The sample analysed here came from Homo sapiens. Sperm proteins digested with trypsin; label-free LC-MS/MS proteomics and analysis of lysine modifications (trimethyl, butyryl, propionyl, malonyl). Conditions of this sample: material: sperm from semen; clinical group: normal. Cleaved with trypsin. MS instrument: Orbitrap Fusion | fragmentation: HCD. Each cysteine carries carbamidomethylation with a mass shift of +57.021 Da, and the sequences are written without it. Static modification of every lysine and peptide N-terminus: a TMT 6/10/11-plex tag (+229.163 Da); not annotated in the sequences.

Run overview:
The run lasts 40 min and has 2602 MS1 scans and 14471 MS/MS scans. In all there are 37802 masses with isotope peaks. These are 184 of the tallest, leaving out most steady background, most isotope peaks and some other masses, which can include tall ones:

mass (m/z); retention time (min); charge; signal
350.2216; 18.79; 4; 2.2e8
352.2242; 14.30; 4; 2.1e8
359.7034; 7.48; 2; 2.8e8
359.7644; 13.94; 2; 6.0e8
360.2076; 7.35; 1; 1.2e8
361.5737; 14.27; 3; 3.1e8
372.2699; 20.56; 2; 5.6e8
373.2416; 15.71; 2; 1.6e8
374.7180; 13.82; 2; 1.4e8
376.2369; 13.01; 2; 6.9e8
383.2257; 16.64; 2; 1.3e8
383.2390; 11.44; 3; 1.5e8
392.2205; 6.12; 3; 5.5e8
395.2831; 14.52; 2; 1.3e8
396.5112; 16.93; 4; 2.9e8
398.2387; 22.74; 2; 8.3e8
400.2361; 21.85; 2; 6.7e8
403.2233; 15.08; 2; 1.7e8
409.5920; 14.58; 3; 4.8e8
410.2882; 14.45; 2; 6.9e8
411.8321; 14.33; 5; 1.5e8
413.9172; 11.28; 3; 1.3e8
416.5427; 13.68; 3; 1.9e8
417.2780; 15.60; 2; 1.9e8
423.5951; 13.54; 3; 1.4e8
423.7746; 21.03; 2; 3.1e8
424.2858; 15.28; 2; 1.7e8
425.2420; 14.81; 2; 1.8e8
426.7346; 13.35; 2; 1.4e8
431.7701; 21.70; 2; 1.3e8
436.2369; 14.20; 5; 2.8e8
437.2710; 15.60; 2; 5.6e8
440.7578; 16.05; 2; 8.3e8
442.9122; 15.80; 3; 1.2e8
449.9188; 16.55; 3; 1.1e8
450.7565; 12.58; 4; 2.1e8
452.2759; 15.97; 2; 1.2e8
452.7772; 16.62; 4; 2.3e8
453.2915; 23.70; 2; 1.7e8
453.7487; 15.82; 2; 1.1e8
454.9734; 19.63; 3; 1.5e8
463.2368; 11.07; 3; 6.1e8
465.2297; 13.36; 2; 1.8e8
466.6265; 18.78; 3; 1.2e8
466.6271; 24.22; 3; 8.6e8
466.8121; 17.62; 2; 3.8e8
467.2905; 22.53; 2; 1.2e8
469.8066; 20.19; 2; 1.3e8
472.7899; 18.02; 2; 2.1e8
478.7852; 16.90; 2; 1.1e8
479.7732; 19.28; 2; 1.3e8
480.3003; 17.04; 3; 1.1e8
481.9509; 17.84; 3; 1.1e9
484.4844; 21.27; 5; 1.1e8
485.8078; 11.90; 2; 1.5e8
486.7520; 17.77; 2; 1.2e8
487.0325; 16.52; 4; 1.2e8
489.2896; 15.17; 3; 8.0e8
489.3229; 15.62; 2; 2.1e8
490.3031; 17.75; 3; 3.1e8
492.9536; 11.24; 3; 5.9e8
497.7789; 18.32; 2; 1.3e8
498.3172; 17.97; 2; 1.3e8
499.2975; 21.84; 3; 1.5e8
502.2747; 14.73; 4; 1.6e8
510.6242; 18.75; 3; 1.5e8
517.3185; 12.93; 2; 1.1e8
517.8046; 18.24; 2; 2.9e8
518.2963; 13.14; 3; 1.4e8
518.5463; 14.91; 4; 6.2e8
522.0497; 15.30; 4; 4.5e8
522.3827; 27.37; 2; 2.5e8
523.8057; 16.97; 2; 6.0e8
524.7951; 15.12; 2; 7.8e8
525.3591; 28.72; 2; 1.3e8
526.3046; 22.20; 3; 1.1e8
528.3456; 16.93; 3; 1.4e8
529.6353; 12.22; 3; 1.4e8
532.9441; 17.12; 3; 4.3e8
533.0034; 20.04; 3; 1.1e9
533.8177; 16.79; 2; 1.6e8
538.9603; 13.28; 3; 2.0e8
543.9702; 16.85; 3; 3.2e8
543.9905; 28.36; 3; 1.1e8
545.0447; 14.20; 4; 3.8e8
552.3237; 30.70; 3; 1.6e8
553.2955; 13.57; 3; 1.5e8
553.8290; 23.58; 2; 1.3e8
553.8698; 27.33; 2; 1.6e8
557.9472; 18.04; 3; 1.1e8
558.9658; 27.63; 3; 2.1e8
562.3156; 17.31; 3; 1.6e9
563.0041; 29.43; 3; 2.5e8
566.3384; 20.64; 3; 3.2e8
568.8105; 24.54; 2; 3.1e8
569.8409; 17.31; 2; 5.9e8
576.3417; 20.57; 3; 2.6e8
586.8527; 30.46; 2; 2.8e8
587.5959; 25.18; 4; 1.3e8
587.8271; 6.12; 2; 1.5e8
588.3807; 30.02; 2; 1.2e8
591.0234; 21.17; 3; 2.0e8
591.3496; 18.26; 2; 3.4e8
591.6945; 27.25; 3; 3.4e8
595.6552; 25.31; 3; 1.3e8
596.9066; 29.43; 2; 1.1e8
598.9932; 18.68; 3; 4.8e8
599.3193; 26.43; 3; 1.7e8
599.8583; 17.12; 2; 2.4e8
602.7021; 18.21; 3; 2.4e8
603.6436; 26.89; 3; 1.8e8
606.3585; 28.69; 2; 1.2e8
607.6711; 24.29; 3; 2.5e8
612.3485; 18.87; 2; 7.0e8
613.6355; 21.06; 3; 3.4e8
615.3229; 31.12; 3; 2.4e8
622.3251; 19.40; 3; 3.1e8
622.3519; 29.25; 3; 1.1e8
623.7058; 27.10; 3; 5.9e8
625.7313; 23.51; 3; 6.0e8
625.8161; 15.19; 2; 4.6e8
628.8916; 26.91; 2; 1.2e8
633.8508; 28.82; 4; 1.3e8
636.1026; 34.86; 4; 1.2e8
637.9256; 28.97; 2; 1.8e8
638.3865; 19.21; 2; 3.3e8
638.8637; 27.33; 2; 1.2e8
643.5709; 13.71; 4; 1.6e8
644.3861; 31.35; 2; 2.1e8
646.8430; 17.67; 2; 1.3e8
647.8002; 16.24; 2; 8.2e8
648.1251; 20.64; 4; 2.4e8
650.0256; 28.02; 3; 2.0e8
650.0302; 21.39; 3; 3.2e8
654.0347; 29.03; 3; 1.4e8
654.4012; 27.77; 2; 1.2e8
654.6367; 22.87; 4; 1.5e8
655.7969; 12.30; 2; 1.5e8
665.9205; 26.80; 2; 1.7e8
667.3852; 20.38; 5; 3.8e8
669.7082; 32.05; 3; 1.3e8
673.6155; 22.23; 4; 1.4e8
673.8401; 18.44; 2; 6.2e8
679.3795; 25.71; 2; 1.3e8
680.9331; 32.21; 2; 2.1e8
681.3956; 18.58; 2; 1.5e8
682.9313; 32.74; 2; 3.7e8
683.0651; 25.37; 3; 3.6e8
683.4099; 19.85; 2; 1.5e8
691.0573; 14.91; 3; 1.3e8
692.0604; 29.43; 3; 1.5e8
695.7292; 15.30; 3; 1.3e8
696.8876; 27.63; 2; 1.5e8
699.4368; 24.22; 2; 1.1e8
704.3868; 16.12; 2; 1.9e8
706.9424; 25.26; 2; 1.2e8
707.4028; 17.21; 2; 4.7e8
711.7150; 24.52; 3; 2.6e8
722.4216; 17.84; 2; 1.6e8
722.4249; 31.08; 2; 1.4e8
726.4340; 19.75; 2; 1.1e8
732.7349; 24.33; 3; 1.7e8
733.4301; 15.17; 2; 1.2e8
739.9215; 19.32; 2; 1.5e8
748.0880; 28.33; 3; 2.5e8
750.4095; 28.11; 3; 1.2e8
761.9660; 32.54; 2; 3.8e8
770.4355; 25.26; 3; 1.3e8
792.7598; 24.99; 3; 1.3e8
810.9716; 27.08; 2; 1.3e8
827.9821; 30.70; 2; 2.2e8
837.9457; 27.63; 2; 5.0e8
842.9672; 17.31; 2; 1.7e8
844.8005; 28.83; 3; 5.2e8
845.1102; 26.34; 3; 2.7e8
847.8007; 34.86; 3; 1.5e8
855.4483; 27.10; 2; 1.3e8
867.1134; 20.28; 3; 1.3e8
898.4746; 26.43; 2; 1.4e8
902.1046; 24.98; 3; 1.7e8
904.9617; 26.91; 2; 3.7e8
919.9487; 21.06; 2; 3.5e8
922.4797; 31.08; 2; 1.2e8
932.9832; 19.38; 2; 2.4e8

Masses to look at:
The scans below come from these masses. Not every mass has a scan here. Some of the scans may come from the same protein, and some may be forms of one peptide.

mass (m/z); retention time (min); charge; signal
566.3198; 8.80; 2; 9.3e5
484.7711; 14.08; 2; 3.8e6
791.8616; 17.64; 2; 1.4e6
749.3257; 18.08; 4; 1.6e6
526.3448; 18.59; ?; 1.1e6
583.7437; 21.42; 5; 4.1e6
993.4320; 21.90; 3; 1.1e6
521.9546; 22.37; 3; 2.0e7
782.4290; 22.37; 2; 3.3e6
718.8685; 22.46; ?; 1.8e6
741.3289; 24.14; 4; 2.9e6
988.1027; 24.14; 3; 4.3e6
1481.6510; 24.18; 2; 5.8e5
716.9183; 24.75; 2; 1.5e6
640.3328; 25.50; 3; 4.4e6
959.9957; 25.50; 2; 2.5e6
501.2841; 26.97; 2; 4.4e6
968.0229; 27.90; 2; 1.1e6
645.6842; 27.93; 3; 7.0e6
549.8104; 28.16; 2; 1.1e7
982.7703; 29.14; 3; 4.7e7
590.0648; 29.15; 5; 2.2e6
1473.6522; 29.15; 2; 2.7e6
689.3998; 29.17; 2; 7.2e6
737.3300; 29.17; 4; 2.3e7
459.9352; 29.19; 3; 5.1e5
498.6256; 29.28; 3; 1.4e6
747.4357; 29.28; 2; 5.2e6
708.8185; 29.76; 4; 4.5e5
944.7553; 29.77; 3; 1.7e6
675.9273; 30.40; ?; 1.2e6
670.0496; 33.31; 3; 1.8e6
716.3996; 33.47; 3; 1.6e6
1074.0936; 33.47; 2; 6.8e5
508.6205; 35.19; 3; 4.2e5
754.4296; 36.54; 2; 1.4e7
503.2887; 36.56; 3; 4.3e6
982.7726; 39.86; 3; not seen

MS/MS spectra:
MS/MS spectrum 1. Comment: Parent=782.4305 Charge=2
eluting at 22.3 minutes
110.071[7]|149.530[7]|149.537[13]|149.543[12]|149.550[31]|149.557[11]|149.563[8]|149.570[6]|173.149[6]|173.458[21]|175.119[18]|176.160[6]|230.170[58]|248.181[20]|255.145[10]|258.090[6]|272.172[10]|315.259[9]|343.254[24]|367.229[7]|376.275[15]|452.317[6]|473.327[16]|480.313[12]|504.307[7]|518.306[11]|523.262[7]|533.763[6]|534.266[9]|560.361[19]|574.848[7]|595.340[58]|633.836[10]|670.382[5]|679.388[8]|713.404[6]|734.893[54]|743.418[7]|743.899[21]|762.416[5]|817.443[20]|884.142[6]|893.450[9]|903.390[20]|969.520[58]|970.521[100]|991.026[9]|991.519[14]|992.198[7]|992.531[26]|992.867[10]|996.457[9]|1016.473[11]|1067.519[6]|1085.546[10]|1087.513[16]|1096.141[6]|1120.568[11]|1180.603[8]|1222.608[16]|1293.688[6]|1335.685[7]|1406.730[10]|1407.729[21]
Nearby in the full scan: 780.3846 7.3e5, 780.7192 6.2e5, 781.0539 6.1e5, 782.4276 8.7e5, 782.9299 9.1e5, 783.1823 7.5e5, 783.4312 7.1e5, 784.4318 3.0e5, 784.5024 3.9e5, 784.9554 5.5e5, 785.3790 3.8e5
Explained peaks: y1 175.119; y2 272.172; y7 743.418; y9 969.520; b1 343.254; b2 480.313; b3 595.340; b8++ 533.763; y2-NH3 255.145; y10-NH3 1067.519; y10-NH3++ 534.266; a1 315.259; a2 452.317; Imm-H 110.071; intact tag 230.170
Proposed peptides: {"LHDPEGMGIIPR": 0.99}
Source protein: Kinesin-1 heavy chain (KIF5B, P33176)

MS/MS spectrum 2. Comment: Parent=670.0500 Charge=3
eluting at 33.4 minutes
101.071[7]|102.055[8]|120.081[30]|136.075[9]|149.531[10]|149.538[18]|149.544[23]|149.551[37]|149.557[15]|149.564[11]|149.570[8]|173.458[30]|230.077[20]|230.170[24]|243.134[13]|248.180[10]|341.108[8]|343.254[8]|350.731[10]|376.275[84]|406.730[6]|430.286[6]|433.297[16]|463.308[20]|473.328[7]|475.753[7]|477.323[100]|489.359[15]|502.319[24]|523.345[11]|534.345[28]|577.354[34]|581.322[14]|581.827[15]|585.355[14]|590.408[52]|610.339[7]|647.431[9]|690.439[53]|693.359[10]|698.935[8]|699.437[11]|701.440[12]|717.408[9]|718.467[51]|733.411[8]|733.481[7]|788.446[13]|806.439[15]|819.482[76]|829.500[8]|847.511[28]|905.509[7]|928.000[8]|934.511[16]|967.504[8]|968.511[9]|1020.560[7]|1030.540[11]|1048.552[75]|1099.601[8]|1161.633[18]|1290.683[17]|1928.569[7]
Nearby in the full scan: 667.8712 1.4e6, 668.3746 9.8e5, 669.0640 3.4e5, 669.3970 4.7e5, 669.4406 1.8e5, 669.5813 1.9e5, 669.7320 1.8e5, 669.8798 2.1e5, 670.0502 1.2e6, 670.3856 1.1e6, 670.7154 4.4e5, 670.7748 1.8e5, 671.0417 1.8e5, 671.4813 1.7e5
Explained peaks: y1 376.275; y2 477.323; y3 590.408; y4 718.467; y5 847.511; b1 343.254; b2 430.286; b3 577.354; b4 690.439; b5 819.482; b6 934.511; b7 1048.552; b8 1161.633; b9 1290.683; y4-NH3 701.440; y4-H2O++ 350.731; y5-H2O 829.500; b7-H2O 1030.540; a7 1020.560; internal N[Deamidated]N 230.077; internal LE 243.134; Imm-Q 101.071; Imm-E 102.055; Imm-F 120.081; intact tag 230.170
Proposed peptides: {"ISFLEN[Deamidated]NLEQLTK": 0.95}
Source protein: Kinesin-1 heavy chain (KIF5B, P33176) (or a close relative)

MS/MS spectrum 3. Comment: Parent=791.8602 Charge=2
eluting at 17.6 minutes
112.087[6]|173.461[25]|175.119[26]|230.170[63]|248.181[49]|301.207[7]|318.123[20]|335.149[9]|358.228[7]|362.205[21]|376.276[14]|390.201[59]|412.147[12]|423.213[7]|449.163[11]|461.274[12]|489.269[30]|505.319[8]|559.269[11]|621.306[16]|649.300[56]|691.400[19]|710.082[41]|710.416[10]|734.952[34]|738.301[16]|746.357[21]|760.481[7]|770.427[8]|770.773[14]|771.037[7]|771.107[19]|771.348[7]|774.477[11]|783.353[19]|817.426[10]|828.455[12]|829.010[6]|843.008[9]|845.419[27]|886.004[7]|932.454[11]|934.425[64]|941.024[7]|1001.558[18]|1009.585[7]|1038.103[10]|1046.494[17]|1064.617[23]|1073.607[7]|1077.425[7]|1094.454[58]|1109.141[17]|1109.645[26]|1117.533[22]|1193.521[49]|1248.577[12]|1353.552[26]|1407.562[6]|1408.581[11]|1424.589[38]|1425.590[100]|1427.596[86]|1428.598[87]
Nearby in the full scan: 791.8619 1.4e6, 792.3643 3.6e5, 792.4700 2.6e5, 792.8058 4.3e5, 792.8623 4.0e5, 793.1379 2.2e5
Explained peaks: y1 175.119; y2 335.149; y6 738.301; y8 934.425; y9 1094.454; y10 1193.521; b1 390.201; b2 489.269; b3 649.300; b4 746.357; b5 845.419; b6 932.454; b7 1046.494; b8 1117.533; b9 1248.577; y2-NH3 318.123; y3-NH3 449.163; y9-NH3 1077.425; a1 362.205; a2 461.274; a3 621.306; a5 817.426; parent-NH3++ 783.353; Imm-R-NH3 112.087; intact tag 230.170
Proposed peptides: {"CVCPVSNAMCR": 0.99}
Source protein: EGF-containing fibulin-like extracellular matrix protein 1 (EFEMP1, Q12805)

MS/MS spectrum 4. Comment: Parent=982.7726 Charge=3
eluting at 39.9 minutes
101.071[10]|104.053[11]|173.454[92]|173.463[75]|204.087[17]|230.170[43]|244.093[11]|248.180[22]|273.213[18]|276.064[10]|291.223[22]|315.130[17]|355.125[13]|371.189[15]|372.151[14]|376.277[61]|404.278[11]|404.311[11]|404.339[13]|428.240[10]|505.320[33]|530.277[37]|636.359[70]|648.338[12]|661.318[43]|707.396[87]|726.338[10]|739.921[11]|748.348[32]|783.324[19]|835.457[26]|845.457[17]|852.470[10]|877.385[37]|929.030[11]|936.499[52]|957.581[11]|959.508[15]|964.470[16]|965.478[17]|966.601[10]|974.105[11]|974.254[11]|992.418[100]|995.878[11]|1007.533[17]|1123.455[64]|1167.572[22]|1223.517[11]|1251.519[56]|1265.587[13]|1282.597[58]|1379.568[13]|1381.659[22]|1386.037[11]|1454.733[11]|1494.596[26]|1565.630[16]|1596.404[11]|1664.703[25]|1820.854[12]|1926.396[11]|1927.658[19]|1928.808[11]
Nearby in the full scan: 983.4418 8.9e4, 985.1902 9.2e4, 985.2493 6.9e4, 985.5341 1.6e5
Explained peaks: y1 376.277; y2 505.320; y3 636.359; y4 707.396; y5 835.457; y6 936.499; y7 1007.533; y8 1167.572; y9 1282.597; y10 1381.659; b3 530.277; b4 661.318; b5 748.348; b6 877.385; b7 992.418; b8 1123.455; b9 1251.519; b10 1379.568; b11 1494.596; b12 1565.630; b13 1664.703; y9-NH3 1265.587; a9 1223.517; internal QD 244.093; internal DC 276.064; internal QDA 315.130; internal QQD 372.151; Imm-Q 101.071; Imm-M 104.053; intact tag 230.170
Proposed peptides: {"NADMSEDMQQDAVDCATQAMEK": 0.99}
Source protein: Dynein light chain 2, cytoplasmic (DYNLL2, Q96FJ2)

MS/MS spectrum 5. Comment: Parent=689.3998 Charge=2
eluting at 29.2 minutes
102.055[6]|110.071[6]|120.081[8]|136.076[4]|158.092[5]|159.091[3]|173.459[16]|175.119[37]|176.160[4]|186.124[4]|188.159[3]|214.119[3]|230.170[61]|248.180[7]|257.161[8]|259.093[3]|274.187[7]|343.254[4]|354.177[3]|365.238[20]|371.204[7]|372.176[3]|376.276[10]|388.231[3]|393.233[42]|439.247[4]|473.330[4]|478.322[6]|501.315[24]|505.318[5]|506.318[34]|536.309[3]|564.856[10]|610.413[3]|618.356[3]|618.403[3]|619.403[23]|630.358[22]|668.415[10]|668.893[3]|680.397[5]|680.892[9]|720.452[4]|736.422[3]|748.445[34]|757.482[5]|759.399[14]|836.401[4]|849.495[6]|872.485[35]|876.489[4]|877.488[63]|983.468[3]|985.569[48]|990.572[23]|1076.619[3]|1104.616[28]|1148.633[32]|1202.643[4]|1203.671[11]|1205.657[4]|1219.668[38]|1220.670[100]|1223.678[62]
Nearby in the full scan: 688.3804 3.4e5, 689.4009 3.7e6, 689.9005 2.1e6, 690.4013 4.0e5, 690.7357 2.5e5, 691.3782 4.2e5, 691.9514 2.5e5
Explained peaks: y1 175.119; y2 274.187; y3 388.231; y4 501.315; y5 630.358; y6 759.399; y7 872.485; y8 985.569; b1 393.233; b2 506.318; b3 619.403; b4 748.445; b5 877.488; b6 990.572; b7 1104.616; y1-NH3 158.092; y2-NH3 257.161; y3-NH3 371.204; a1 365.238; a2 478.322; a4 720.452; a5 849.495; a7 1076.619; parent-H2O++ 680.397; parent-NH3++ 680.892; internal NV-CO 186.124; internal NV 214.119; internal EE 259.093; internal IEE 372.176; Imm-E 102.055; Imm-Y 136.076; intact tag 230.170
Proposed peptides: {"YIIEELNVR": 0.99}
Source protein: Isoleucine--tRNA ligase, cytoplasmic (IARS1, P41252)

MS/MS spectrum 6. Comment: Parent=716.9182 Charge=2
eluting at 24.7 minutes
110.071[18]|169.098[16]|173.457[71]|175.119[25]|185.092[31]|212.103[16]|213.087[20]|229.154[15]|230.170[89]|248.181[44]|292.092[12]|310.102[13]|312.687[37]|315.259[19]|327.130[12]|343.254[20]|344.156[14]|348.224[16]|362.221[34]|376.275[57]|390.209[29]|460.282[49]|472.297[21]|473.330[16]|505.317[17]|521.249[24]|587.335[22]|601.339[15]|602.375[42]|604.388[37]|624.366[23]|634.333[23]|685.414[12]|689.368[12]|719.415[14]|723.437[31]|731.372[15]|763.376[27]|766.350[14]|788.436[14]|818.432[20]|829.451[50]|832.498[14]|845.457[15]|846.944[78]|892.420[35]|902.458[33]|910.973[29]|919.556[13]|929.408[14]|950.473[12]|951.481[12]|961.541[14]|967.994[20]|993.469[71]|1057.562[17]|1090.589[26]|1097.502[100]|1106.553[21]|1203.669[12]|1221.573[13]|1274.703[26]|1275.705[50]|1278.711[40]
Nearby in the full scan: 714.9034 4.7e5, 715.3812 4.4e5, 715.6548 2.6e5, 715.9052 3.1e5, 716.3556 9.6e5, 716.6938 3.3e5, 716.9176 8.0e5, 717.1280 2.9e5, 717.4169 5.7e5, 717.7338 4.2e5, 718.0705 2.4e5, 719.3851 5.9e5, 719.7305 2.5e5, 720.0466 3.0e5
Explained peaks: y1 376.275; y2 505.317; y3 604.388; y4 719.415; y5 832.498; y6 961.541; y7 1090.589; b1 343.254; b2 472.297; b3 601.339; b5 829.451; b7 1057.562; a1 315.259; intact tag 230.170
Proposed peptides: {"IEELDVEK": 0.99}
Source protein: Type II inositol 1,4,5-trisphosphate 5-phosphatase (INPP5B, P32019)

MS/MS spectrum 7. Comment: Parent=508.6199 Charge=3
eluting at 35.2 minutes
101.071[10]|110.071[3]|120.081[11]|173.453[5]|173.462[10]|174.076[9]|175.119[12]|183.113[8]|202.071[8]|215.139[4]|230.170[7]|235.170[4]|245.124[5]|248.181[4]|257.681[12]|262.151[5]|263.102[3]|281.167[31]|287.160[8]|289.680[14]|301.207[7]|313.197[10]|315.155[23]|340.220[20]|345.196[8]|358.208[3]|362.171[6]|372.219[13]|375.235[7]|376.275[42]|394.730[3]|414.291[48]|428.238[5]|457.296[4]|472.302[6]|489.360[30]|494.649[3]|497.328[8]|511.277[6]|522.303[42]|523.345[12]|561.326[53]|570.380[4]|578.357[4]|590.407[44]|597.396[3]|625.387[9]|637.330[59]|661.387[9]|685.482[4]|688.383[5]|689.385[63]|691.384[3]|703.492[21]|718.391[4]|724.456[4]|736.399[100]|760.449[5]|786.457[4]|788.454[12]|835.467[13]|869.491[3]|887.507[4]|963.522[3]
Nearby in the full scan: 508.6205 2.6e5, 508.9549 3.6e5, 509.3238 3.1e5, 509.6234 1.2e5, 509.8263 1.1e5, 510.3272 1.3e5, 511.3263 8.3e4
Explained peaks: y1 175.119; y2 262.151; y3 375.235; y4 522.303; y5 637.330; y6 736.399; y7 835.467; y8 963.522; b1 301.207; b2 414.291; b3 561.326; b4 689.385; b5 788.454; y2-NH3 245.124; y3-NH3 358.208; y6-H2O 718.391; b3-CH4SO 497.328; b4-CH4SO 625.387; b5-CH4SO 724.456; a4 661.387; internal DF 263.102; internal VDF 362.171; Imm-Q 101.071; Imm-F 120.081; intact tag 230.170
Proposed peptides: {"ALM[Oxidation]QVVDFLSR": 0.99}
Source protein: NIF3-like protein 1 (NIF3L1, Q9GZT8)

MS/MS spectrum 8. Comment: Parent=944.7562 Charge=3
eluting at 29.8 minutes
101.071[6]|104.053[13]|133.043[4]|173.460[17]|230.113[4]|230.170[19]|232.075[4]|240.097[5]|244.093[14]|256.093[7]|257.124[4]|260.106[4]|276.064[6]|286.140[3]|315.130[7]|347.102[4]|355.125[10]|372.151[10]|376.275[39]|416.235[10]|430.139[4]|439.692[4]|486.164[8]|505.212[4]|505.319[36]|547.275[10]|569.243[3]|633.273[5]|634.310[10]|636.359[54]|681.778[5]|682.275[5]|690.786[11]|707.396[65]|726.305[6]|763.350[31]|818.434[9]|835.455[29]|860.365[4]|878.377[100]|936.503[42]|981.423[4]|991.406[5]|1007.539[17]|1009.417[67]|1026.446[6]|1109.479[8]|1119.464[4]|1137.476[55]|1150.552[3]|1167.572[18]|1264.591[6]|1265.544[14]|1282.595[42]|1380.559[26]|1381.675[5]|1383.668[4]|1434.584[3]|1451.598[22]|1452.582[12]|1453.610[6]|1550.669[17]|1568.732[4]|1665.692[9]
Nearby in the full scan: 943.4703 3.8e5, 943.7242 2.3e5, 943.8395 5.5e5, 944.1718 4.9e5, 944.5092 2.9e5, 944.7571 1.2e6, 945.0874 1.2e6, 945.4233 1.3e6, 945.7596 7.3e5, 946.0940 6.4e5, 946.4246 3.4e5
Against scan 4, this peptide measures about 114.05 Da lighter. The peaks in common include that scan's y3, y4, y5, y6, y7, y8, y9 and y10. Moved by the same mass: scan 4's b3 to 416.235 (b2 here), b4 to 547.275 (b3 here), b5 to 634.310 (b4 here), b6 to 763.350 (b5 here), b7 to 878.377 (b6 here).
Explained peaks: y1 376.275; y2 505.319; y3 636.359; y4 707.396; y5 835.455; y6 936.503; y7 1007.539; y8 1167.572; y9 1282.595; y10 1381.675; b2 416.235; b3 547.275; b4 634.310; b5 763.350; b6 878.377; b7 1009.417; b8 1137.476; b9 1265.544; b10 1380.559; b11 1451.598; b12 1550.669; b13 1665.692; y5-NH3 818.434; y8-NH3 1150.552; y9-H2O 1264.591; y16-H2O++ 1026.446; b6-H2O 860.365; b7-H2O 991.406; b8-H2O 1119.464; b11-NH3 1434.584; a7 981.423; a8 1109.479; internal TQ 230.113; internal CA 232.075; internal QD 244.093; internal QQ 257.124; internal MQ 260.106; internal DC 276.064; internal DAV 286.140; internal QDA 315.130; internal DCA 347.102; internal QQD 372.151; Imm-Q 101.071; Imm-M 104.053; Imm-C(cam) 133.043; intact tag 230.170
Proposed peptides: {"ADMSEDMQQDAVDCATQAMEK": 0.99}
Source protein: Dynein light chain 2, cytoplasmic (DYNLL2, Q96FJ2)

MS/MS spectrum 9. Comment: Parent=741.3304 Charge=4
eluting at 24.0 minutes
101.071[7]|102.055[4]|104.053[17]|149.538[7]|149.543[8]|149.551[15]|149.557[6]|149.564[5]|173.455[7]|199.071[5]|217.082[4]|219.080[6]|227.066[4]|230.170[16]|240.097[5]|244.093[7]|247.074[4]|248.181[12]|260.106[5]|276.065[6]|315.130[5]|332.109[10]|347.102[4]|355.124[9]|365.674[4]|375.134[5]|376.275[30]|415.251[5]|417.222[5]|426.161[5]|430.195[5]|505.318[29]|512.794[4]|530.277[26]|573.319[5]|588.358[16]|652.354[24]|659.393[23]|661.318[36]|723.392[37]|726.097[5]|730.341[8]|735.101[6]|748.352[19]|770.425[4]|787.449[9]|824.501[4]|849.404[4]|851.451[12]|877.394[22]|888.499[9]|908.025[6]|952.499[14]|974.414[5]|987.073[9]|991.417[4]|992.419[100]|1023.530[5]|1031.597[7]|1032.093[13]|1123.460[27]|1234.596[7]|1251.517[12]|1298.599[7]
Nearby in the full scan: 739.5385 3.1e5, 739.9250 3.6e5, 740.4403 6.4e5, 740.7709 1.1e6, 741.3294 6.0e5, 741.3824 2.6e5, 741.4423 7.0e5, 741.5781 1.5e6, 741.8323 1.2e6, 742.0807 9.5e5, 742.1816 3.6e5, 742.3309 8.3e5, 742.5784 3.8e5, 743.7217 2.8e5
Relative to scan 4, this peptide measures about 16.00 Da heavier. Shared peaks include scan 4's b4, b5, b6, b7, b8, b9, y1 and y2. Moved by the same mass: scan 4's y3 to 652.354, y4 to 723.392, y5 to 851.451, y6 to 952.499, y7 to 1023.530.
Explained peaks: y1 376.275; y2 505.318; y3 652.354; y4 723.392; y5 851.451; y6 952.499; y7 1023.530; y9 1298.599; b2 415.251; b3 530.277; b4 661.318; b5 748.352; b6 877.394; b7 992.419; b8 1123.460; b9 1251.517; y3-CH4SO 588.358; y4-CH4SO 659.393; y5-CH4SO 787.449; y5-H2O++ 417.222; y6-CH4SO 888.499; y9-CH4SO 1234.596; b5-H2O 730.341; b7-H2O 974.414; internal SE-H2O 199.071; internal SE 217.082; internal MS 219.080; internal QD 244.093; internal DM 247.074; internal MQ 260.106; internal DC 276.065; internal QDA 315.130; internal SED 332.109; internal DCA 347.102; internal DMQ 375.134; Imm-Q 101.071; Imm-E 102.055; Imm-M 104.053; intact tag 230.170
Proposed peptides: {"NADMSEDMQQDAVDCATQAM[Oxidation]EK": 0.99}
Source protein: Dynein light chain 2, cytoplasmic (DYNLL2, Q96FJ2)

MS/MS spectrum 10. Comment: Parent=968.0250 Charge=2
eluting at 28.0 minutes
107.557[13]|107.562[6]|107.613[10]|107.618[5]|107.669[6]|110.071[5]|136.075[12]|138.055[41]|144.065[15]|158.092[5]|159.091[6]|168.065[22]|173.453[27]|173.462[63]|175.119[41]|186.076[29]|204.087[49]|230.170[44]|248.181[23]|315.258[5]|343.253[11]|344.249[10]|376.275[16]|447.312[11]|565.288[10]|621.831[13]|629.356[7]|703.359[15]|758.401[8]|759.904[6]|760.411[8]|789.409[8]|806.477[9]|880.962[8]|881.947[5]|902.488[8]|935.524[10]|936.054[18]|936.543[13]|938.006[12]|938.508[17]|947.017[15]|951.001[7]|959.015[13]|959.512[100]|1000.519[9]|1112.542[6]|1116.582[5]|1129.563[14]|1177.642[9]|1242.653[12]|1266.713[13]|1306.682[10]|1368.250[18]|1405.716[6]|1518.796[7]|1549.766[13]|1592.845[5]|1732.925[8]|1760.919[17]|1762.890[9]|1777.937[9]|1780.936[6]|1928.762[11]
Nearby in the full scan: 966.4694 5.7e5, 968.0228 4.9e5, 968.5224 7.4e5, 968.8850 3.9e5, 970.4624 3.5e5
Explained peaks: y1 175.119; y6 806.477; y7 935.524; y9 1177.642; y10 1306.682; y12 1549.766; b3 629.356; b4 758.401; b6 1000.519; b7 1129.563; b7++ 565.288; b8 1242.653; b8++ 621.831; b9 1405.716; b9++ 703.359; b10 1518.796; b10++ 759.904; b12 1760.919; b12++ 880.962; y1-NH3 158.092; b7-NH3 1112.542; a12 1732.925; parent-H2O++ 959.015; parent-NH3++ 959.512; Imm-Y 136.075; intact tag 230.170; b10++ M+1 760.411
Proposed peptides: {"RNEELEELYLLER": 0.99}
Source protein: Dynein axonemal intermediate chain 7 (DNAI7, Q6TDU7)

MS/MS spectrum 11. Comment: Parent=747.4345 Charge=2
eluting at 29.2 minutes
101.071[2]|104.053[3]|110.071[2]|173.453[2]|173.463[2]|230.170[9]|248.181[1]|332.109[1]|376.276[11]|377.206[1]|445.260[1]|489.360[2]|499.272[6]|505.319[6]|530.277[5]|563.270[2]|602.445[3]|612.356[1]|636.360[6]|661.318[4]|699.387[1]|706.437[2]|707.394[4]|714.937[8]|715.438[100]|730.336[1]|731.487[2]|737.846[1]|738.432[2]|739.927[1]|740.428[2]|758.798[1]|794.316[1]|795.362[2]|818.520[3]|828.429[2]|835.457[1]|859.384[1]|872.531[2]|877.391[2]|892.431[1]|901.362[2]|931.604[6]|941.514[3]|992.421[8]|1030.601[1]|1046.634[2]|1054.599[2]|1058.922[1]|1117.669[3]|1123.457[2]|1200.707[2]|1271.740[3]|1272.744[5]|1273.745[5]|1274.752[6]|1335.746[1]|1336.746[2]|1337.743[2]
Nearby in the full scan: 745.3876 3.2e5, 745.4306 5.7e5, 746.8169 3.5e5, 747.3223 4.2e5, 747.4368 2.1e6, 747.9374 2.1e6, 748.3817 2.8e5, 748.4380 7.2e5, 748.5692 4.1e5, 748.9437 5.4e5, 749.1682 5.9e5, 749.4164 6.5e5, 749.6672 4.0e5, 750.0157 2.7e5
Explained peaks: y1 376.276; y2 489.360; y3 602.445; y4 731.487; y5 818.520; y6 931.604; y7 1046.634; y8 1117.669; b1 377.206; b3 563.270; b6 892.431; b3-CH4SO 499.272; b4-CH4SO 612.356; b5-CH4SO 699.387; b6-CH4SO 828.429; b7-CH4SO 941.514; b8-CH4SO 1054.599; parent-CH4SO++ 715.438; parent-H2O++ 738.432; Imm-M 104.053; intact tag 230.170
Proposed peptides: {"M[Oxidation]ADLSELLK": 0.99}
Source protein: Heme oxygenase 2 (HMOX2, P30519)

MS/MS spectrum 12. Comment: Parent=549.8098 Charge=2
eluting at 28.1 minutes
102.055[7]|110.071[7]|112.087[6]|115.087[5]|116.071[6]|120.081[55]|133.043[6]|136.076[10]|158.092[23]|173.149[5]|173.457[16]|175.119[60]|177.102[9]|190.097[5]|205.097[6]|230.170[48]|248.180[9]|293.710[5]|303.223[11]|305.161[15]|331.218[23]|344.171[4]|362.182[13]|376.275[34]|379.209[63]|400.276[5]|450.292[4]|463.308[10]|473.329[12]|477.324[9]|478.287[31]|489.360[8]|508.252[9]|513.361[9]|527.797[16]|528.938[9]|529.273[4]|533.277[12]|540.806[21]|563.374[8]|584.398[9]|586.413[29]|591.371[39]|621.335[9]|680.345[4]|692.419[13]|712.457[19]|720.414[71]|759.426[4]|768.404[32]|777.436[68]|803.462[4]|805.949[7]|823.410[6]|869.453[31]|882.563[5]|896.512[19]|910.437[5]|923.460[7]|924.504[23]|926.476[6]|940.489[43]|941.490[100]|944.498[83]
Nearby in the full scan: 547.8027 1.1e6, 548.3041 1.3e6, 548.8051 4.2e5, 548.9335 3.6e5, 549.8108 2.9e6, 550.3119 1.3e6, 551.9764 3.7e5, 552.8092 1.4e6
Explained peaks: y1 175.119; y3 379.209; y4 508.252; y5 621.335; y6 768.404; b1 331.218; b2 478.287; b3 591.371; b4 720.414; b5 777.436; b6 924.504; y1-NH3 158.092; y2-NH3 305.161; y3-NH3 362.182; b5-H2O 759.426; a1 303.223; a2 450.292; a3 563.374; a4 692.419; a6 896.512; parent-H2O++ 540.806; internal GF-CO 177.102; internal GF 205.097; Imm-E 102.055; Imm-R-NH3 112.087; Imm-F 120.081; intact tag 230.170
Proposed peptides: {"TFLEGFR": 0.99}
Source protein: Brefeldin A-inhibited guanine nucleotide-exchange protein 2 (ARFGEF2, Q9Y6D5)

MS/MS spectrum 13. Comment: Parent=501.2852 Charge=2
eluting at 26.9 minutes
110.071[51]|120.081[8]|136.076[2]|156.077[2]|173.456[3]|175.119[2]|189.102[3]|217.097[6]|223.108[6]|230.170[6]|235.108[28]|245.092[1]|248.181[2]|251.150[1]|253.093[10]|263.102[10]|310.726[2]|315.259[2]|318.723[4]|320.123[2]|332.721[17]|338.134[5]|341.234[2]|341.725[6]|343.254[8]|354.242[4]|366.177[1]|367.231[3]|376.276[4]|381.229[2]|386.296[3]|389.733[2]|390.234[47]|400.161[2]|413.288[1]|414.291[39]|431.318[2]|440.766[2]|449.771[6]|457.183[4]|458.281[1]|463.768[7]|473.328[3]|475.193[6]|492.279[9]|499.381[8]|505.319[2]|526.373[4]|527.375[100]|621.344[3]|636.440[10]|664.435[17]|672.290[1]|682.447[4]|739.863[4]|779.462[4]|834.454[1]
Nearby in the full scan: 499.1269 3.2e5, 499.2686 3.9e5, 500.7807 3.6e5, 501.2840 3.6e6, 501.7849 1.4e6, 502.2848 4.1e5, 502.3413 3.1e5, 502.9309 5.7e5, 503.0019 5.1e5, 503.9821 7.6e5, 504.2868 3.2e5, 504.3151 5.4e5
Explained peaks: y2 223.108; y3 338.134; y4 475.193; b1 343.254; b2 414.291; b3 527.375; b4 664.435; b4++ 332.721; b5 779.462; b5++ 390.234; b6++ 463.768; y3-H2O 320.123; y4-H2O 457.183; b5-H2O++ 381.229; a1 315.259; a2 386.296; a3 499.381; a4 636.440; parent-H2O++ 492.279; internal N[Deamidated]F-CO 235.108; internal LH 251.150; internal HN[Deamidated] 253.093; internal N[Deamidated]F 263.102; internal LHN[Deamidated] 366.177; internal HN[Deamidated]F 400.161; Imm-H 110.071; Imm-F 120.081; intact tag 230.170
Proposed peptides: {"LALHN[Deamidated]FG": 0.99}
Source protein: Nuclear transport factor 2 (NUTF2, P61970)

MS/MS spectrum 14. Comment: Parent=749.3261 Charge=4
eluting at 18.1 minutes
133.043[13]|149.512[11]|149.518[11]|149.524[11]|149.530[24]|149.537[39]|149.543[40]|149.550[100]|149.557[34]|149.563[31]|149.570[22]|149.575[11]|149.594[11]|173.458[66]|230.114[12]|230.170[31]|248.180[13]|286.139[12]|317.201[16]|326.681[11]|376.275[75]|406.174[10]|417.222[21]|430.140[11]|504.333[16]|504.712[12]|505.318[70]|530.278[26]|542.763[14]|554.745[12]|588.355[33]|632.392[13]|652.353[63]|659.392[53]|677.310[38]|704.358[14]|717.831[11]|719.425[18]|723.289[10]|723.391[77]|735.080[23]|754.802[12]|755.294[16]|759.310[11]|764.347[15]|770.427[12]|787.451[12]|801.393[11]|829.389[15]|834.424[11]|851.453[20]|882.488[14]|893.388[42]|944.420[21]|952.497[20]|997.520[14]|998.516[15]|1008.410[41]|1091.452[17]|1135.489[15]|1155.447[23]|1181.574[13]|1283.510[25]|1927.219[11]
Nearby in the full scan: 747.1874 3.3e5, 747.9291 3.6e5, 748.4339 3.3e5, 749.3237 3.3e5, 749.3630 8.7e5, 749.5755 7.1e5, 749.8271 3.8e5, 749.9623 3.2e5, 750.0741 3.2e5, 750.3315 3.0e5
Explained peaks: y1 376.275; y2 505.318; y3 652.353; y3++ 326.681; y4 723.391; y5 851.453; y6 952.497; b3 530.278; b8 1155.447; b9 1283.510; y3-CH4SO 588.355; y4-CH4SO 659.392; y5-CH4SO 787.451; y5-NH3 834.424; y5-H2O++ 417.222; internal DAV 286.139; Imm-C(cam) 133.043; intact tag 230.170
Proposed peptides: {"NADM[Dioxidation]SEDMQQDAVDCATQAM[Oxidation]EK": 0.35, "NADMSEDM[Dioxidation]QQDAVDCATQAM[Oxidation]EK": 0.05}
Source protein: Dynein light chain 2, cytoplasmic (DYNLL2, Q96FJ2), if the peptide is right

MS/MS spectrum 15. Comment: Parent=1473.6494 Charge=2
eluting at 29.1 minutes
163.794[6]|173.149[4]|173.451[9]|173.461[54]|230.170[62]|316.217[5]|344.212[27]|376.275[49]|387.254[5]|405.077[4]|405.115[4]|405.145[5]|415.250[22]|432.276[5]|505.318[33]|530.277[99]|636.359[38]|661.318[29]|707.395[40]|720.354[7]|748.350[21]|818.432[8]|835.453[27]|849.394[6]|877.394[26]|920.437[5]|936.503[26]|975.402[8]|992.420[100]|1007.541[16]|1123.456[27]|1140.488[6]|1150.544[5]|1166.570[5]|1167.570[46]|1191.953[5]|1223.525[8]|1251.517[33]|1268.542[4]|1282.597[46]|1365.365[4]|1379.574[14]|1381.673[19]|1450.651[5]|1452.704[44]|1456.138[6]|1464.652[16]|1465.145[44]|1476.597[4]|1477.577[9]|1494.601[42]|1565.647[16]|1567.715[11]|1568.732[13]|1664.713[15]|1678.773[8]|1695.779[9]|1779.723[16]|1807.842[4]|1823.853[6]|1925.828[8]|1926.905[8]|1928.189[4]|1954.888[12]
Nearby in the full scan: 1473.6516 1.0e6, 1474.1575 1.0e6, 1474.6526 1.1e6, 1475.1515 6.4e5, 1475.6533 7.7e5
Same neutral mass as scan 4, in a different charge state, but 11 min earlier. Recurring here: that scan's y3, y4, y5, y6, y7, y8, y9 and y10.
Explained peaks: y1 376.275; y2 505.318; y3 636.359; y4 707.395; y5 835.453; y6 936.503; y7 1007.541; y8 1167.570; y9 1282.597; y10 1381.673; y11 1452.704; y12 1567.715; y13 1695.779; y14 1823.853; y15 1954.888; b1 344.212; b2 415.250; b3 530.277; b4 661.318; b5 748.350; b6 877.394; b7 992.420; b8 1123.456; b9 1251.517; b10 1379.574; b11 1494.601; b12 1565.647; b13 1664.713; b14 1779.723; y5-NH3 818.432; y8-NH3 1150.544; y13-NH3 1678.773; b7-NH3 975.402; b11-H2O 1476.597; b11-NH3 1477.577; a1 316.217; a2 387.254; a5 720.354; a6 849.394; a9 1223.525; parent-H2O++ 1464.652; parent-NH3++ 1465.145; internal ADMS 405.145; intact tag 230.170
Proposed peptides: {"NADMSEDMQQDAVDCATQAMEK": 0.99}
Source protein: Dynein light chain 2, cytoplasmic (DYNLL2, Q96FJ2)

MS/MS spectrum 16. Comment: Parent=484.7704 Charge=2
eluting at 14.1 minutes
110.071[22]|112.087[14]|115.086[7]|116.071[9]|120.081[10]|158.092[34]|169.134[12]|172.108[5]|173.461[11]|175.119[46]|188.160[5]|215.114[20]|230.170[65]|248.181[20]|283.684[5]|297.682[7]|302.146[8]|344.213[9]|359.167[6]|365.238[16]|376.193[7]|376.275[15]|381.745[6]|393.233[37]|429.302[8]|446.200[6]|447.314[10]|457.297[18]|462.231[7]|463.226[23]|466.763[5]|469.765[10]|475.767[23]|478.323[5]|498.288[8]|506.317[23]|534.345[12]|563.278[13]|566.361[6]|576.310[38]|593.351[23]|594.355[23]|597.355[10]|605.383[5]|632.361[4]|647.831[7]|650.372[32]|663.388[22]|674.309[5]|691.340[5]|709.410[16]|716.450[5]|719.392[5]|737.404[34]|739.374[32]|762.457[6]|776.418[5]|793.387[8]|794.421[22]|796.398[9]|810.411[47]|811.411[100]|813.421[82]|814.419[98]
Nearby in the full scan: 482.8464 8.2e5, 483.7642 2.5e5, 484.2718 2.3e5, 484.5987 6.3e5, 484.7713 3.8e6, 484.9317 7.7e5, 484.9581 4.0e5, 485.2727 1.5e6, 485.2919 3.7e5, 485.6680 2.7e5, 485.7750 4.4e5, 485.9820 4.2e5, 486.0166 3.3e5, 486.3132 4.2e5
Explained peaks: y1 175.119; y4 376.193; y5 463.226; y6 576.310; b1 393.233; b2 506.317; b3 593.351; b4 650.372; b5 737.404; b6 794.421; y1-NH3 158.092; y2-NH3 215.114; y3-NH3 302.146; y4-NH3 359.167; y5-NH3 446.200; b4-H2O 632.361; b5-H2O 719.392; b6-H2O 776.418; a1 365.238; a2 478.323; a5 709.410; parent-H2O++ 475.767; Imm-R-NH3 112.087; intact tag 230.170
Proposed peptides: {"YLSGSGR": 0.99}
Source protein: Brefeldin A-inhibited guanine nucleotide-exchange protein 2 (ARFGEF2, Q9Y6D5)

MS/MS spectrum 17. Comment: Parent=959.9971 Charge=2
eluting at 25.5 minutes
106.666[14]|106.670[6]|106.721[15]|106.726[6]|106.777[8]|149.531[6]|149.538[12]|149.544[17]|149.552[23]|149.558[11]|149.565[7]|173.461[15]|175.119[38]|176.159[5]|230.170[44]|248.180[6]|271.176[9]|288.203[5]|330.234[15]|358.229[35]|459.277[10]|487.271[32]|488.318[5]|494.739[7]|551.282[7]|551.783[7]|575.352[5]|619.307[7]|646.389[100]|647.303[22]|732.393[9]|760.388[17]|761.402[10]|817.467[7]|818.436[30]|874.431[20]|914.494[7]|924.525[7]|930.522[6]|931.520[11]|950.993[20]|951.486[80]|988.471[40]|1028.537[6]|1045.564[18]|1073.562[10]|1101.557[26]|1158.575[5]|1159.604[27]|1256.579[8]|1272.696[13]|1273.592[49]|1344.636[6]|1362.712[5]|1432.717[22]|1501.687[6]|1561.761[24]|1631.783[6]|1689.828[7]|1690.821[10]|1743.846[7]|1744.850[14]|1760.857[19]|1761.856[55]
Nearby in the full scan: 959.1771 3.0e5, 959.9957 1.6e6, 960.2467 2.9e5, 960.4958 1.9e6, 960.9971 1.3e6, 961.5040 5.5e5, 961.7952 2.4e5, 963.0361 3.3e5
Explained peaks: y1 175.119; y2 288.203; y4 488.318; y5 575.352; y6 646.389; y8 818.436; y9 931.520; y10 1045.564; y11 1159.604; y12 1272.696; y13 1432.717; y14 1561.761; b1 358.229; b2 487.271; b3 647.303; b4 760.388; b5 874.431; b6 988.471; b7 1101.557; b8 1158.575; b9 1273.592; b10 1344.636; b13 1631.783; y2-NH3 271.176; y9-NH3 914.494; y10-NH3 1028.537; b9-NH3 1256.579; b12-NH3 1501.687; a1 330.234; a2 459.277; a3 619.307; a4 732.393; a7 1073.562; parent-H2O++ 950.993; parent-NH3++ 951.486; intact tag 230.170
Proposed peptides: {"QECLNNIGDASSLIR": 0.99}
Source protein: Transportin-2 (TNPO2, O14787)

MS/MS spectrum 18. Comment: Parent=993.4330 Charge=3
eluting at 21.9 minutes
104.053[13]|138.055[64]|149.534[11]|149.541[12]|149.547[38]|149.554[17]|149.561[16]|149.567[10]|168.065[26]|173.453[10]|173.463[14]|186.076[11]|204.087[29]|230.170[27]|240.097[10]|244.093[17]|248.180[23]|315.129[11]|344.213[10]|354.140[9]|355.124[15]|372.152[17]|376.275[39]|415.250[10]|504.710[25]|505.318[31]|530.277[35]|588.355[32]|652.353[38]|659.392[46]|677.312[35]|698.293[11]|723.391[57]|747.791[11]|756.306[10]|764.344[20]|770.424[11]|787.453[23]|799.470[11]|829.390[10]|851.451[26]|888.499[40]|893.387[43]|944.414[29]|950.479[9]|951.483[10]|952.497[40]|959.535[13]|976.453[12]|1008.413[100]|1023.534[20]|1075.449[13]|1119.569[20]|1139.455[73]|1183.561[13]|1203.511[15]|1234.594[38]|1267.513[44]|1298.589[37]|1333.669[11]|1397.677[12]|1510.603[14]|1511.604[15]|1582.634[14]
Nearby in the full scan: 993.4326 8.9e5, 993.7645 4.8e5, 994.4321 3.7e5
Compared with scan 9, this peptide measures about 15.98 Da heavier. Recurring here: scan 9's y1, y2, y3, y4, y5, y6, y7 and y9. Shifted by that mass: scan 9's b4 to 677.312, b5 to 764.344, b6 to 893.387, b7 to 1008.413, b8 to 1139.455.
Explained peaks: y1 376.275; y2 505.318; y3 652.353; y4 723.391; y5 851.451; y6 952.497; y7 1023.534; y8 1183.561; y9 1298.589; b1 344.213; b2 415.250; b3 530.277; b4 677.312; b5 764.344; b6 893.387; b7 1008.413; b8 1139.455; b9 1267.513; b11 1510.603; y3-CH4SO 588.355; y4-CH4SO 659.392; y5-CH4SO 787.453; y6-CH4SO 888.499; y7-CH4SO 959.535; y8-CH4SO 1119.569; y9-CH4SO 1234.594; y10-CH4SO 1333.669; b6-CH4SO 829.390; b7-CH4SO 944.414; b8-CH4SO 1075.449; b9-CH4SO 1203.511; internal QD 244.093; internal QDA 315.129; internal QQD 372.152; Imm-M 104.053; intact tag 230.170; b11 M+1 1511.604
Proposed peptides: {"NADM[Oxidation]SEDMQQDAVDCATQAM[Oxidation]EK": 0.99}
Source protein: Dynein light chain 2, cytoplasmic (DYNLL2, Q96FJ2)

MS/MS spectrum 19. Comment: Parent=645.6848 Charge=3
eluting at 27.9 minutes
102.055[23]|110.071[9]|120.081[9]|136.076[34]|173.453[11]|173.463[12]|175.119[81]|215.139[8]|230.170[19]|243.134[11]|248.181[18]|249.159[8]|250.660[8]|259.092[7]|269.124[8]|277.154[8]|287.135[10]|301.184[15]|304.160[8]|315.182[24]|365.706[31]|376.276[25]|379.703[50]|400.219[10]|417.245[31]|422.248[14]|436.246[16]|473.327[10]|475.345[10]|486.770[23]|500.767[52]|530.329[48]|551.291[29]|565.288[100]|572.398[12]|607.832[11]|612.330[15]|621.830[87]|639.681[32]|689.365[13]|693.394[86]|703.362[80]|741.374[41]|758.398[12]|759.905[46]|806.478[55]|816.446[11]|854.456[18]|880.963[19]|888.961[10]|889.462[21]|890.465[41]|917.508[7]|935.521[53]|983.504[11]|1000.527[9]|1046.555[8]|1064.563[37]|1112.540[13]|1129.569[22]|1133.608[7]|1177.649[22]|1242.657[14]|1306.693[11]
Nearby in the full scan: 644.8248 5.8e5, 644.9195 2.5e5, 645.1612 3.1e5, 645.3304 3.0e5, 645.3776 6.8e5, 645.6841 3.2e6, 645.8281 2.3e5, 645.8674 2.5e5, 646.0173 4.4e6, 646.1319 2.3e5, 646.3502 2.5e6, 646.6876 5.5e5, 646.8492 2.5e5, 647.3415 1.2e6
The same neutral mass as scan 10, in a different charge state and at about the same time. Shared peaks include that scan's b9++, b10++, b12++, y1, y6, y7, y9 and y10.
Explained peaks: y1 175.119; y2 304.160; y3 417.245; y4 530.329; y5 693.394; y6 806.478; y7 935.521; y8 1064.563; y9 1177.649; y10 1306.693; b2++ 250.660; b3++ 315.182; b4 758.398; b4++ 379.703; b5++ 436.246; b6 1000.527; b6++ 500.767; b7 1129.569; b7++ 565.288; b8 1242.657; b8++ 621.830; b9++ 703.362; b10++ 759.905; b11++ 816.446; b12++ 880.963; y2-NH3 287.135; y3-NH3 400.219; y7-H2O 917.508; y8-H2O 1046.555; b3-NH3 612.330; b4-NH3 741.374; b5-NH3 854.456; b6-NH3 983.504; b7-NH3 1112.540; parent-H2O+++ 639.681; internal EL-CO 215.139; internal EL 243.134; internal LY-CO 249.159; internal EE 259.092; internal LY 277.154; Imm-E 102.055; Imm-Y 136.076; intact tag 230.170
Proposed peptides: {"RNEELEELYLLER": 0.99}
Source protein: Dynein axonemal intermediate chain 7 (DNAI7, Q6TDU7)

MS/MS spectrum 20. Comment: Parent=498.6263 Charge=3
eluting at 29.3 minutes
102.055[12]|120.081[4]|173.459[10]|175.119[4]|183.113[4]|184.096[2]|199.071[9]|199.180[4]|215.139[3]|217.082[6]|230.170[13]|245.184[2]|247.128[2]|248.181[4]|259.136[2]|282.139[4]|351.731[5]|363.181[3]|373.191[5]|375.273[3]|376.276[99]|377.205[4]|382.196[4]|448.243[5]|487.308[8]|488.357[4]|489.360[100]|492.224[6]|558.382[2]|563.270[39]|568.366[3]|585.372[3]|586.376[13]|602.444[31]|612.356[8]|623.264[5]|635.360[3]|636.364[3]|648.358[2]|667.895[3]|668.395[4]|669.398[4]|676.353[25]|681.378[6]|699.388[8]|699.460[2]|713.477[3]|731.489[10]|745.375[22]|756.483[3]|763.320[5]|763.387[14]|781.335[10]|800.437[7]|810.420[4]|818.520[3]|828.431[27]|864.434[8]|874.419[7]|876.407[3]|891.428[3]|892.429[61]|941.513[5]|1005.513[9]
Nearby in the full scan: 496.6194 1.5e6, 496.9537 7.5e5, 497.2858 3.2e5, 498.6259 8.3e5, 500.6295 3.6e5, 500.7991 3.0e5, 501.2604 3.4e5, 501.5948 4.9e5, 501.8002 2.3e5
The same neutral mass as scan 11, in a different charge state and at about the same time. Recurring here: that scan's b1, b3, b6, y1, y2, y3, y4 and y5.
Explained peaks: y1 376.276; y2 489.360; y2++ 245.184; y3 602.444; y4 731.489; y5 818.520; b1 377.205; b2 448.243; b3 563.270; b4 676.353; b5 763.387; b6 892.429; b7 1005.513; y4-H2O 713.477; b4-CH4SO 612.356; b5-CH4SO 699.388; b5-H2O 745.375; b6-CH4SO 828.431; b6-H2O 874.419; b7-CH4SO 941.513; a4 648.358; a6 864.434; internal SE-H2O 199.071; internal SE 217.082; Imm-E 102.055; intact tag 230.170
Proposed peptides: {"M[Oxidation]ADLSELLK": 0.99}
Source protein: Heme oxygenase 2 (HMOX2, P30519)

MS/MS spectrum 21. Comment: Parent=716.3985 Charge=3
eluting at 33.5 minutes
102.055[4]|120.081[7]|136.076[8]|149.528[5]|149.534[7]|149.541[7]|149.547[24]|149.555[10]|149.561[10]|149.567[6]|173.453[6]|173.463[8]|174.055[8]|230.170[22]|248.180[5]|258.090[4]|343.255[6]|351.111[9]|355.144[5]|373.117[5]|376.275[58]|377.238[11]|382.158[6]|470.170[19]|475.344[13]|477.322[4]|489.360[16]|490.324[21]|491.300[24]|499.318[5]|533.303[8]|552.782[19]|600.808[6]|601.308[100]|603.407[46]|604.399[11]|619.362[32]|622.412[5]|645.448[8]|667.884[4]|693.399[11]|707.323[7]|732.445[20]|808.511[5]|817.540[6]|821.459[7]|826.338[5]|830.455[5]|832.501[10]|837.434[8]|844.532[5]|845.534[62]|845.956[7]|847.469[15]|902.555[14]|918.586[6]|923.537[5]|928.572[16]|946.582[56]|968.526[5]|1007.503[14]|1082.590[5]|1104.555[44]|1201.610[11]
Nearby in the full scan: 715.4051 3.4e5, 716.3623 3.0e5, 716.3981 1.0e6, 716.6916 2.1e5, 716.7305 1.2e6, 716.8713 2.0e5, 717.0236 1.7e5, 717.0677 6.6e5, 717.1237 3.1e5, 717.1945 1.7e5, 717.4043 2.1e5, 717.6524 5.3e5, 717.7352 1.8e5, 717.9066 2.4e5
Explained peaks: y1 376.275; y2 491.300; y3 619.362; y4 732.445; y5 847.469; y6 1007.503; y7 1104.555; y7++ 552.782; y8 1201.610; y8++ 601.308; b1 377.238; b2 490.324; b3 603.407; b5 845.534; b6 946.582; b6-H2O 928.572; a5 817.540; a6 918.586; internal PC 258.090; internal PPC 355.144; internal PCD 373.117; internal PPCD 470.170; Imm-E 102.055; Imm-F 120.081; intact tag 230.170
Proposed peptides: {"FILLETPPCDLQDK": 0.99}
Source protein: Dynein axonemal intermediate chain 7 (DNAI7, Q6TDU7)

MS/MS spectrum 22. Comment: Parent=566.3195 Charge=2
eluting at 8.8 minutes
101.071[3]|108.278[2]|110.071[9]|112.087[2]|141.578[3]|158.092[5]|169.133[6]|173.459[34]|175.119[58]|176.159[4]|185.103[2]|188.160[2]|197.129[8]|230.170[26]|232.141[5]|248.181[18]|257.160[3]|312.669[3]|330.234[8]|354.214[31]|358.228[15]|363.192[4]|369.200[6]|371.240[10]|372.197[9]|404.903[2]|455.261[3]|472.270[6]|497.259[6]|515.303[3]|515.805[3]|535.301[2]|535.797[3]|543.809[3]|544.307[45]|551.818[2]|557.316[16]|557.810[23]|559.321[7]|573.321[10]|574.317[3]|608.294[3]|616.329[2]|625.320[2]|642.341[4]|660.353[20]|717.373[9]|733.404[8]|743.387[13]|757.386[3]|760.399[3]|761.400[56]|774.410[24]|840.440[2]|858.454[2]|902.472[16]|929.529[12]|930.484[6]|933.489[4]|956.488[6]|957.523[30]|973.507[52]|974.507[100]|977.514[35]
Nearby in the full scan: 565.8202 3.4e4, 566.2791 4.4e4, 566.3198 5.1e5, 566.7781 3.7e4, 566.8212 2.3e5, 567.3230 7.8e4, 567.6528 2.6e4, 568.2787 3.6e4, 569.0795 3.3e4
Explained peaks: y1 175.119; y3 371.240; y5 559.321; y7 774.410; b1 358.228; b2 472.270; b3 573.321; b4 660.353; b5 761.400; b6 858.454; b7 957.523; y1-NH3 158.092; y2-NH3 257.160; y3-NH3 354.214; y4-NH3 455.261; y7-NH3 757.386; b4-H2O 642.341; b5-H2O 743.387; b6-H2O 840.440; a1 330.234; a5 733.404; a7 929.529; parent-H2O++ 557.316; parent-NH3++ 557.810; internal PV-CO 169.133; internal PV 197.129; Imm-Q 101.071; Imm-R-NH3 112.087; intact tag 230.170
Proposed peptides: {"QNTSTPVR": 0.99}
Source protein: Myocardin-related transcription factor B (MRTFB, Q9ULH7)

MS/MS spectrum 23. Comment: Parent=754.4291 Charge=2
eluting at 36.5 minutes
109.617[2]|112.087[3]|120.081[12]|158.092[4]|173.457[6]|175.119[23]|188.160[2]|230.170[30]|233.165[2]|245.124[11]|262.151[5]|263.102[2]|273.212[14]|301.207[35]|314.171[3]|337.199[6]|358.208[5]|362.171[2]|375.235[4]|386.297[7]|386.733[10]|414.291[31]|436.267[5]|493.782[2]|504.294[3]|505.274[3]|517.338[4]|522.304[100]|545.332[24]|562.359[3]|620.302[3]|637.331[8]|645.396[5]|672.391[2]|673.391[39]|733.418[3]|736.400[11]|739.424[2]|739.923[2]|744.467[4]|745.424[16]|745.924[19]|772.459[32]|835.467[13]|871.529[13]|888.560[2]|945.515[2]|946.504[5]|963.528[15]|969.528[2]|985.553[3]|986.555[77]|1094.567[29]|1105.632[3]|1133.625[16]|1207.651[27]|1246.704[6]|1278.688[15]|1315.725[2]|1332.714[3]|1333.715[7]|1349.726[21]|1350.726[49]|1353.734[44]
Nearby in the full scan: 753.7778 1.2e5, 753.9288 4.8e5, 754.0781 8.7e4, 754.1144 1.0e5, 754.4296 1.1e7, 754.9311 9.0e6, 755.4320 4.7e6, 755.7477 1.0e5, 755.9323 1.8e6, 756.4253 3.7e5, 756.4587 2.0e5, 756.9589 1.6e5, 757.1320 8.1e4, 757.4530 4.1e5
Compared with scan 7, the neutral mass is about 15.99 Da lighter. Shared peaks include scan 7's y1, y2, y3, y4, y5, y6, y7 and y8. Moved by the same mass: scan 7's b3 to 545.332, b4 to 673.391, b5 to 772.459.
Explained peaks: y1 175.119; y2 262.151; y3 375.235; y4 522.304; y5 637.331; y6 736.400; y7 835.467; y8 963.528; y9 1094.567; y10 1207.651; b1 301.207; b2 414.291; b3 545.332; b4 673.391; b5 772.459; b6 871.529; b7 986.555; b8 1133.625; b9 1246.704; y1-NH3 158.092; y2-NH3 245.124; y3-NH3 358.208; y4-H2O 504.294; y4-NH3 505.274; y5-NH3 620.302; y8-H2O 945.515; y8-NH3 946.504; b7-NH3 969.528; b10-H2O 1315.725; a1 273.212; a2 386.297; a3 517.338; a4 645.396; a5 744.467; a8 1105.632; parent-H2O++ 745.424; internal DF 263.102; internal VVD 314.171; internal VDF 362.171; Imm-R-NH3 112.087; Imm-F 120.081; intact tag 230.170; parent-H2O++ M+1 745.924
Proposed peptides: {"ALMQVVDFLSR": 0.99}
Source protein: NIF3-like protein 1 (NIF3L1, Q9GZT8)

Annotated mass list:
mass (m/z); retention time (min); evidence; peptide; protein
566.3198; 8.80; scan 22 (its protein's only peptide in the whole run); QNTSTPVR; MRTFB (rests on one peptide)
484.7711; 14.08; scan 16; YLSGSGR; ARFGEF2
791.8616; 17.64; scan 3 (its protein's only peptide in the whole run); CVCPVSNAMCR; EFEMP1 (rests on one peptide)
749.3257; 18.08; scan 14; NADM[Dioxidation]SEDMQQDAVDCATQAM[Oxidation]EK (only a guess); DYNLL2, if the peptide is right
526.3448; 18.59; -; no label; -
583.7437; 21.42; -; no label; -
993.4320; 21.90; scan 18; NADM[Oxidation]SEDMQQDAVDCATQAM[Oxidation]EK; DYNLL2
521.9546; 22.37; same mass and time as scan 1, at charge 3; LHDPEGMGIIPR; KIF5B
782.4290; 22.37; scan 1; LHDPEGMGIIPR; KIF5B
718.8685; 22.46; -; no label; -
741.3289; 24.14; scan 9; NADMSEDMQQDAVDCATQAM[Oxidation]EK; DYNLL2
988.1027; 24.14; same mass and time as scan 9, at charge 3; NADMSEDMQQDAVDCATQAM[Oxidation]EK; DYNLL2
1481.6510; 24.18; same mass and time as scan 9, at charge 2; NADMSEDMQQDAVDCATQAM[Oxidation]EK; DYNLL2
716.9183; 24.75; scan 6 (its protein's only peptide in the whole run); IEELDVEK; INPP5B (rests on one peptide)
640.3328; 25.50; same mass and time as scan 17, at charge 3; QECLNNIGDASSLIR; TNPO2
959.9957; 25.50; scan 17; QECLNNIGDASSLIR; TNPO2
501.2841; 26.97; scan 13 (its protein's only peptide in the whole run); LALHN[Deamidated]FG; NUTF2 (rests on one peptide)
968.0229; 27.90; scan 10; RNEELEELYLLER; DNAI7
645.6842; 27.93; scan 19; RNEELEELYLLER; DNAI7
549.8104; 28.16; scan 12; TFLEGFR; ARFGEF2
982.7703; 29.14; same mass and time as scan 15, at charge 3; NADMSEDMQQDAVDCATQAMEK; DYNLL2
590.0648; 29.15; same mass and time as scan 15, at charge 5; NADMSEDMQQDAVDCATQAMEK; DYNLL2
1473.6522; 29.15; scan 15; NADMSEDMQQDAVDCATQAMEK; DYNLL2
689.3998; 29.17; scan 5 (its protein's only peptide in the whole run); YIIEELNVR; IARS1 (rests on one peptide)
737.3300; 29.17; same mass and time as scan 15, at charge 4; NADMSEDMQQDAVDCATQAMEK; DYNLL2
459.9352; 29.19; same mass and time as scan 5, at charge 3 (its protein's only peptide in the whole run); YIIEELNVR; IARS1 (rests on one peptide)
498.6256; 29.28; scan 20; M[Oxidation]ADLSELLK; HMOX2
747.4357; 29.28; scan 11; M[Oxidation]ADLSELLK; HMOX2
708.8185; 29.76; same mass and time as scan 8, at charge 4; ADMSEDMQQDAVDCATQAMEK; DYNLL2
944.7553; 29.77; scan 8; ADMSEDMQQDAVDCATQAMEK; DYNLL2
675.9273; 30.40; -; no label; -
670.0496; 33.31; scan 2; ISFLEN[Deamidated]NLEQLTK; KIF5B (or a close relative)
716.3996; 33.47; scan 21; FILLETPPCDLQDK; DNAI7
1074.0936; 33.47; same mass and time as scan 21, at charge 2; FILLETPPCDLQDK; DNAI7
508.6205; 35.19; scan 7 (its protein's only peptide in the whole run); ALM[Oxidation]QVVDFLSR; NIF3L1 (rests on one peptide)
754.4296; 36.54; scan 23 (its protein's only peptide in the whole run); ALMQVVDFLSR; NIF3L1 (rests on one peptide)
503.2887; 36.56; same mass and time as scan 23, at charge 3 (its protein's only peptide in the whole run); ALMQVVDFLSR; NIF3L1 (rests on one peptide)
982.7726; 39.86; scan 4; NADMSEDMQQDAVDCATQAMEK; DYNLL2

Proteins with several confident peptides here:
- Scans 1 and 2: 2 peptides of Kinesin-1 heavy chain (KIF5B, P33176). These scans cover residues 99-110 and 832-844 of its 963 residues. 1 of the peptides could also come from a close relative.
- Scans 4, 8, 9, 15 and 18: 2 peptides of Dynein light chain 2, cytoplasmic (DYNLL2, Q96FJ2). These scans cover residues 10-31 of its 89 residues. Scan 14 may belong here too.
- Scans 10, 19 and 21: 2 peptides of Dynein axonemal intermediate chain 7 (DNAI7, Q6TDU7). These scans cover residues 65-77 and 147-160 of its 716 residues.
- Scans 12 and 16: 2 peptides of Brefeldin A-inhibited guanine nucleotide-exchange protein 2 (ARFGEF2, Q9Y6D5). These scans cover residues 728-734 and 1013-1019 of its 1785 residues.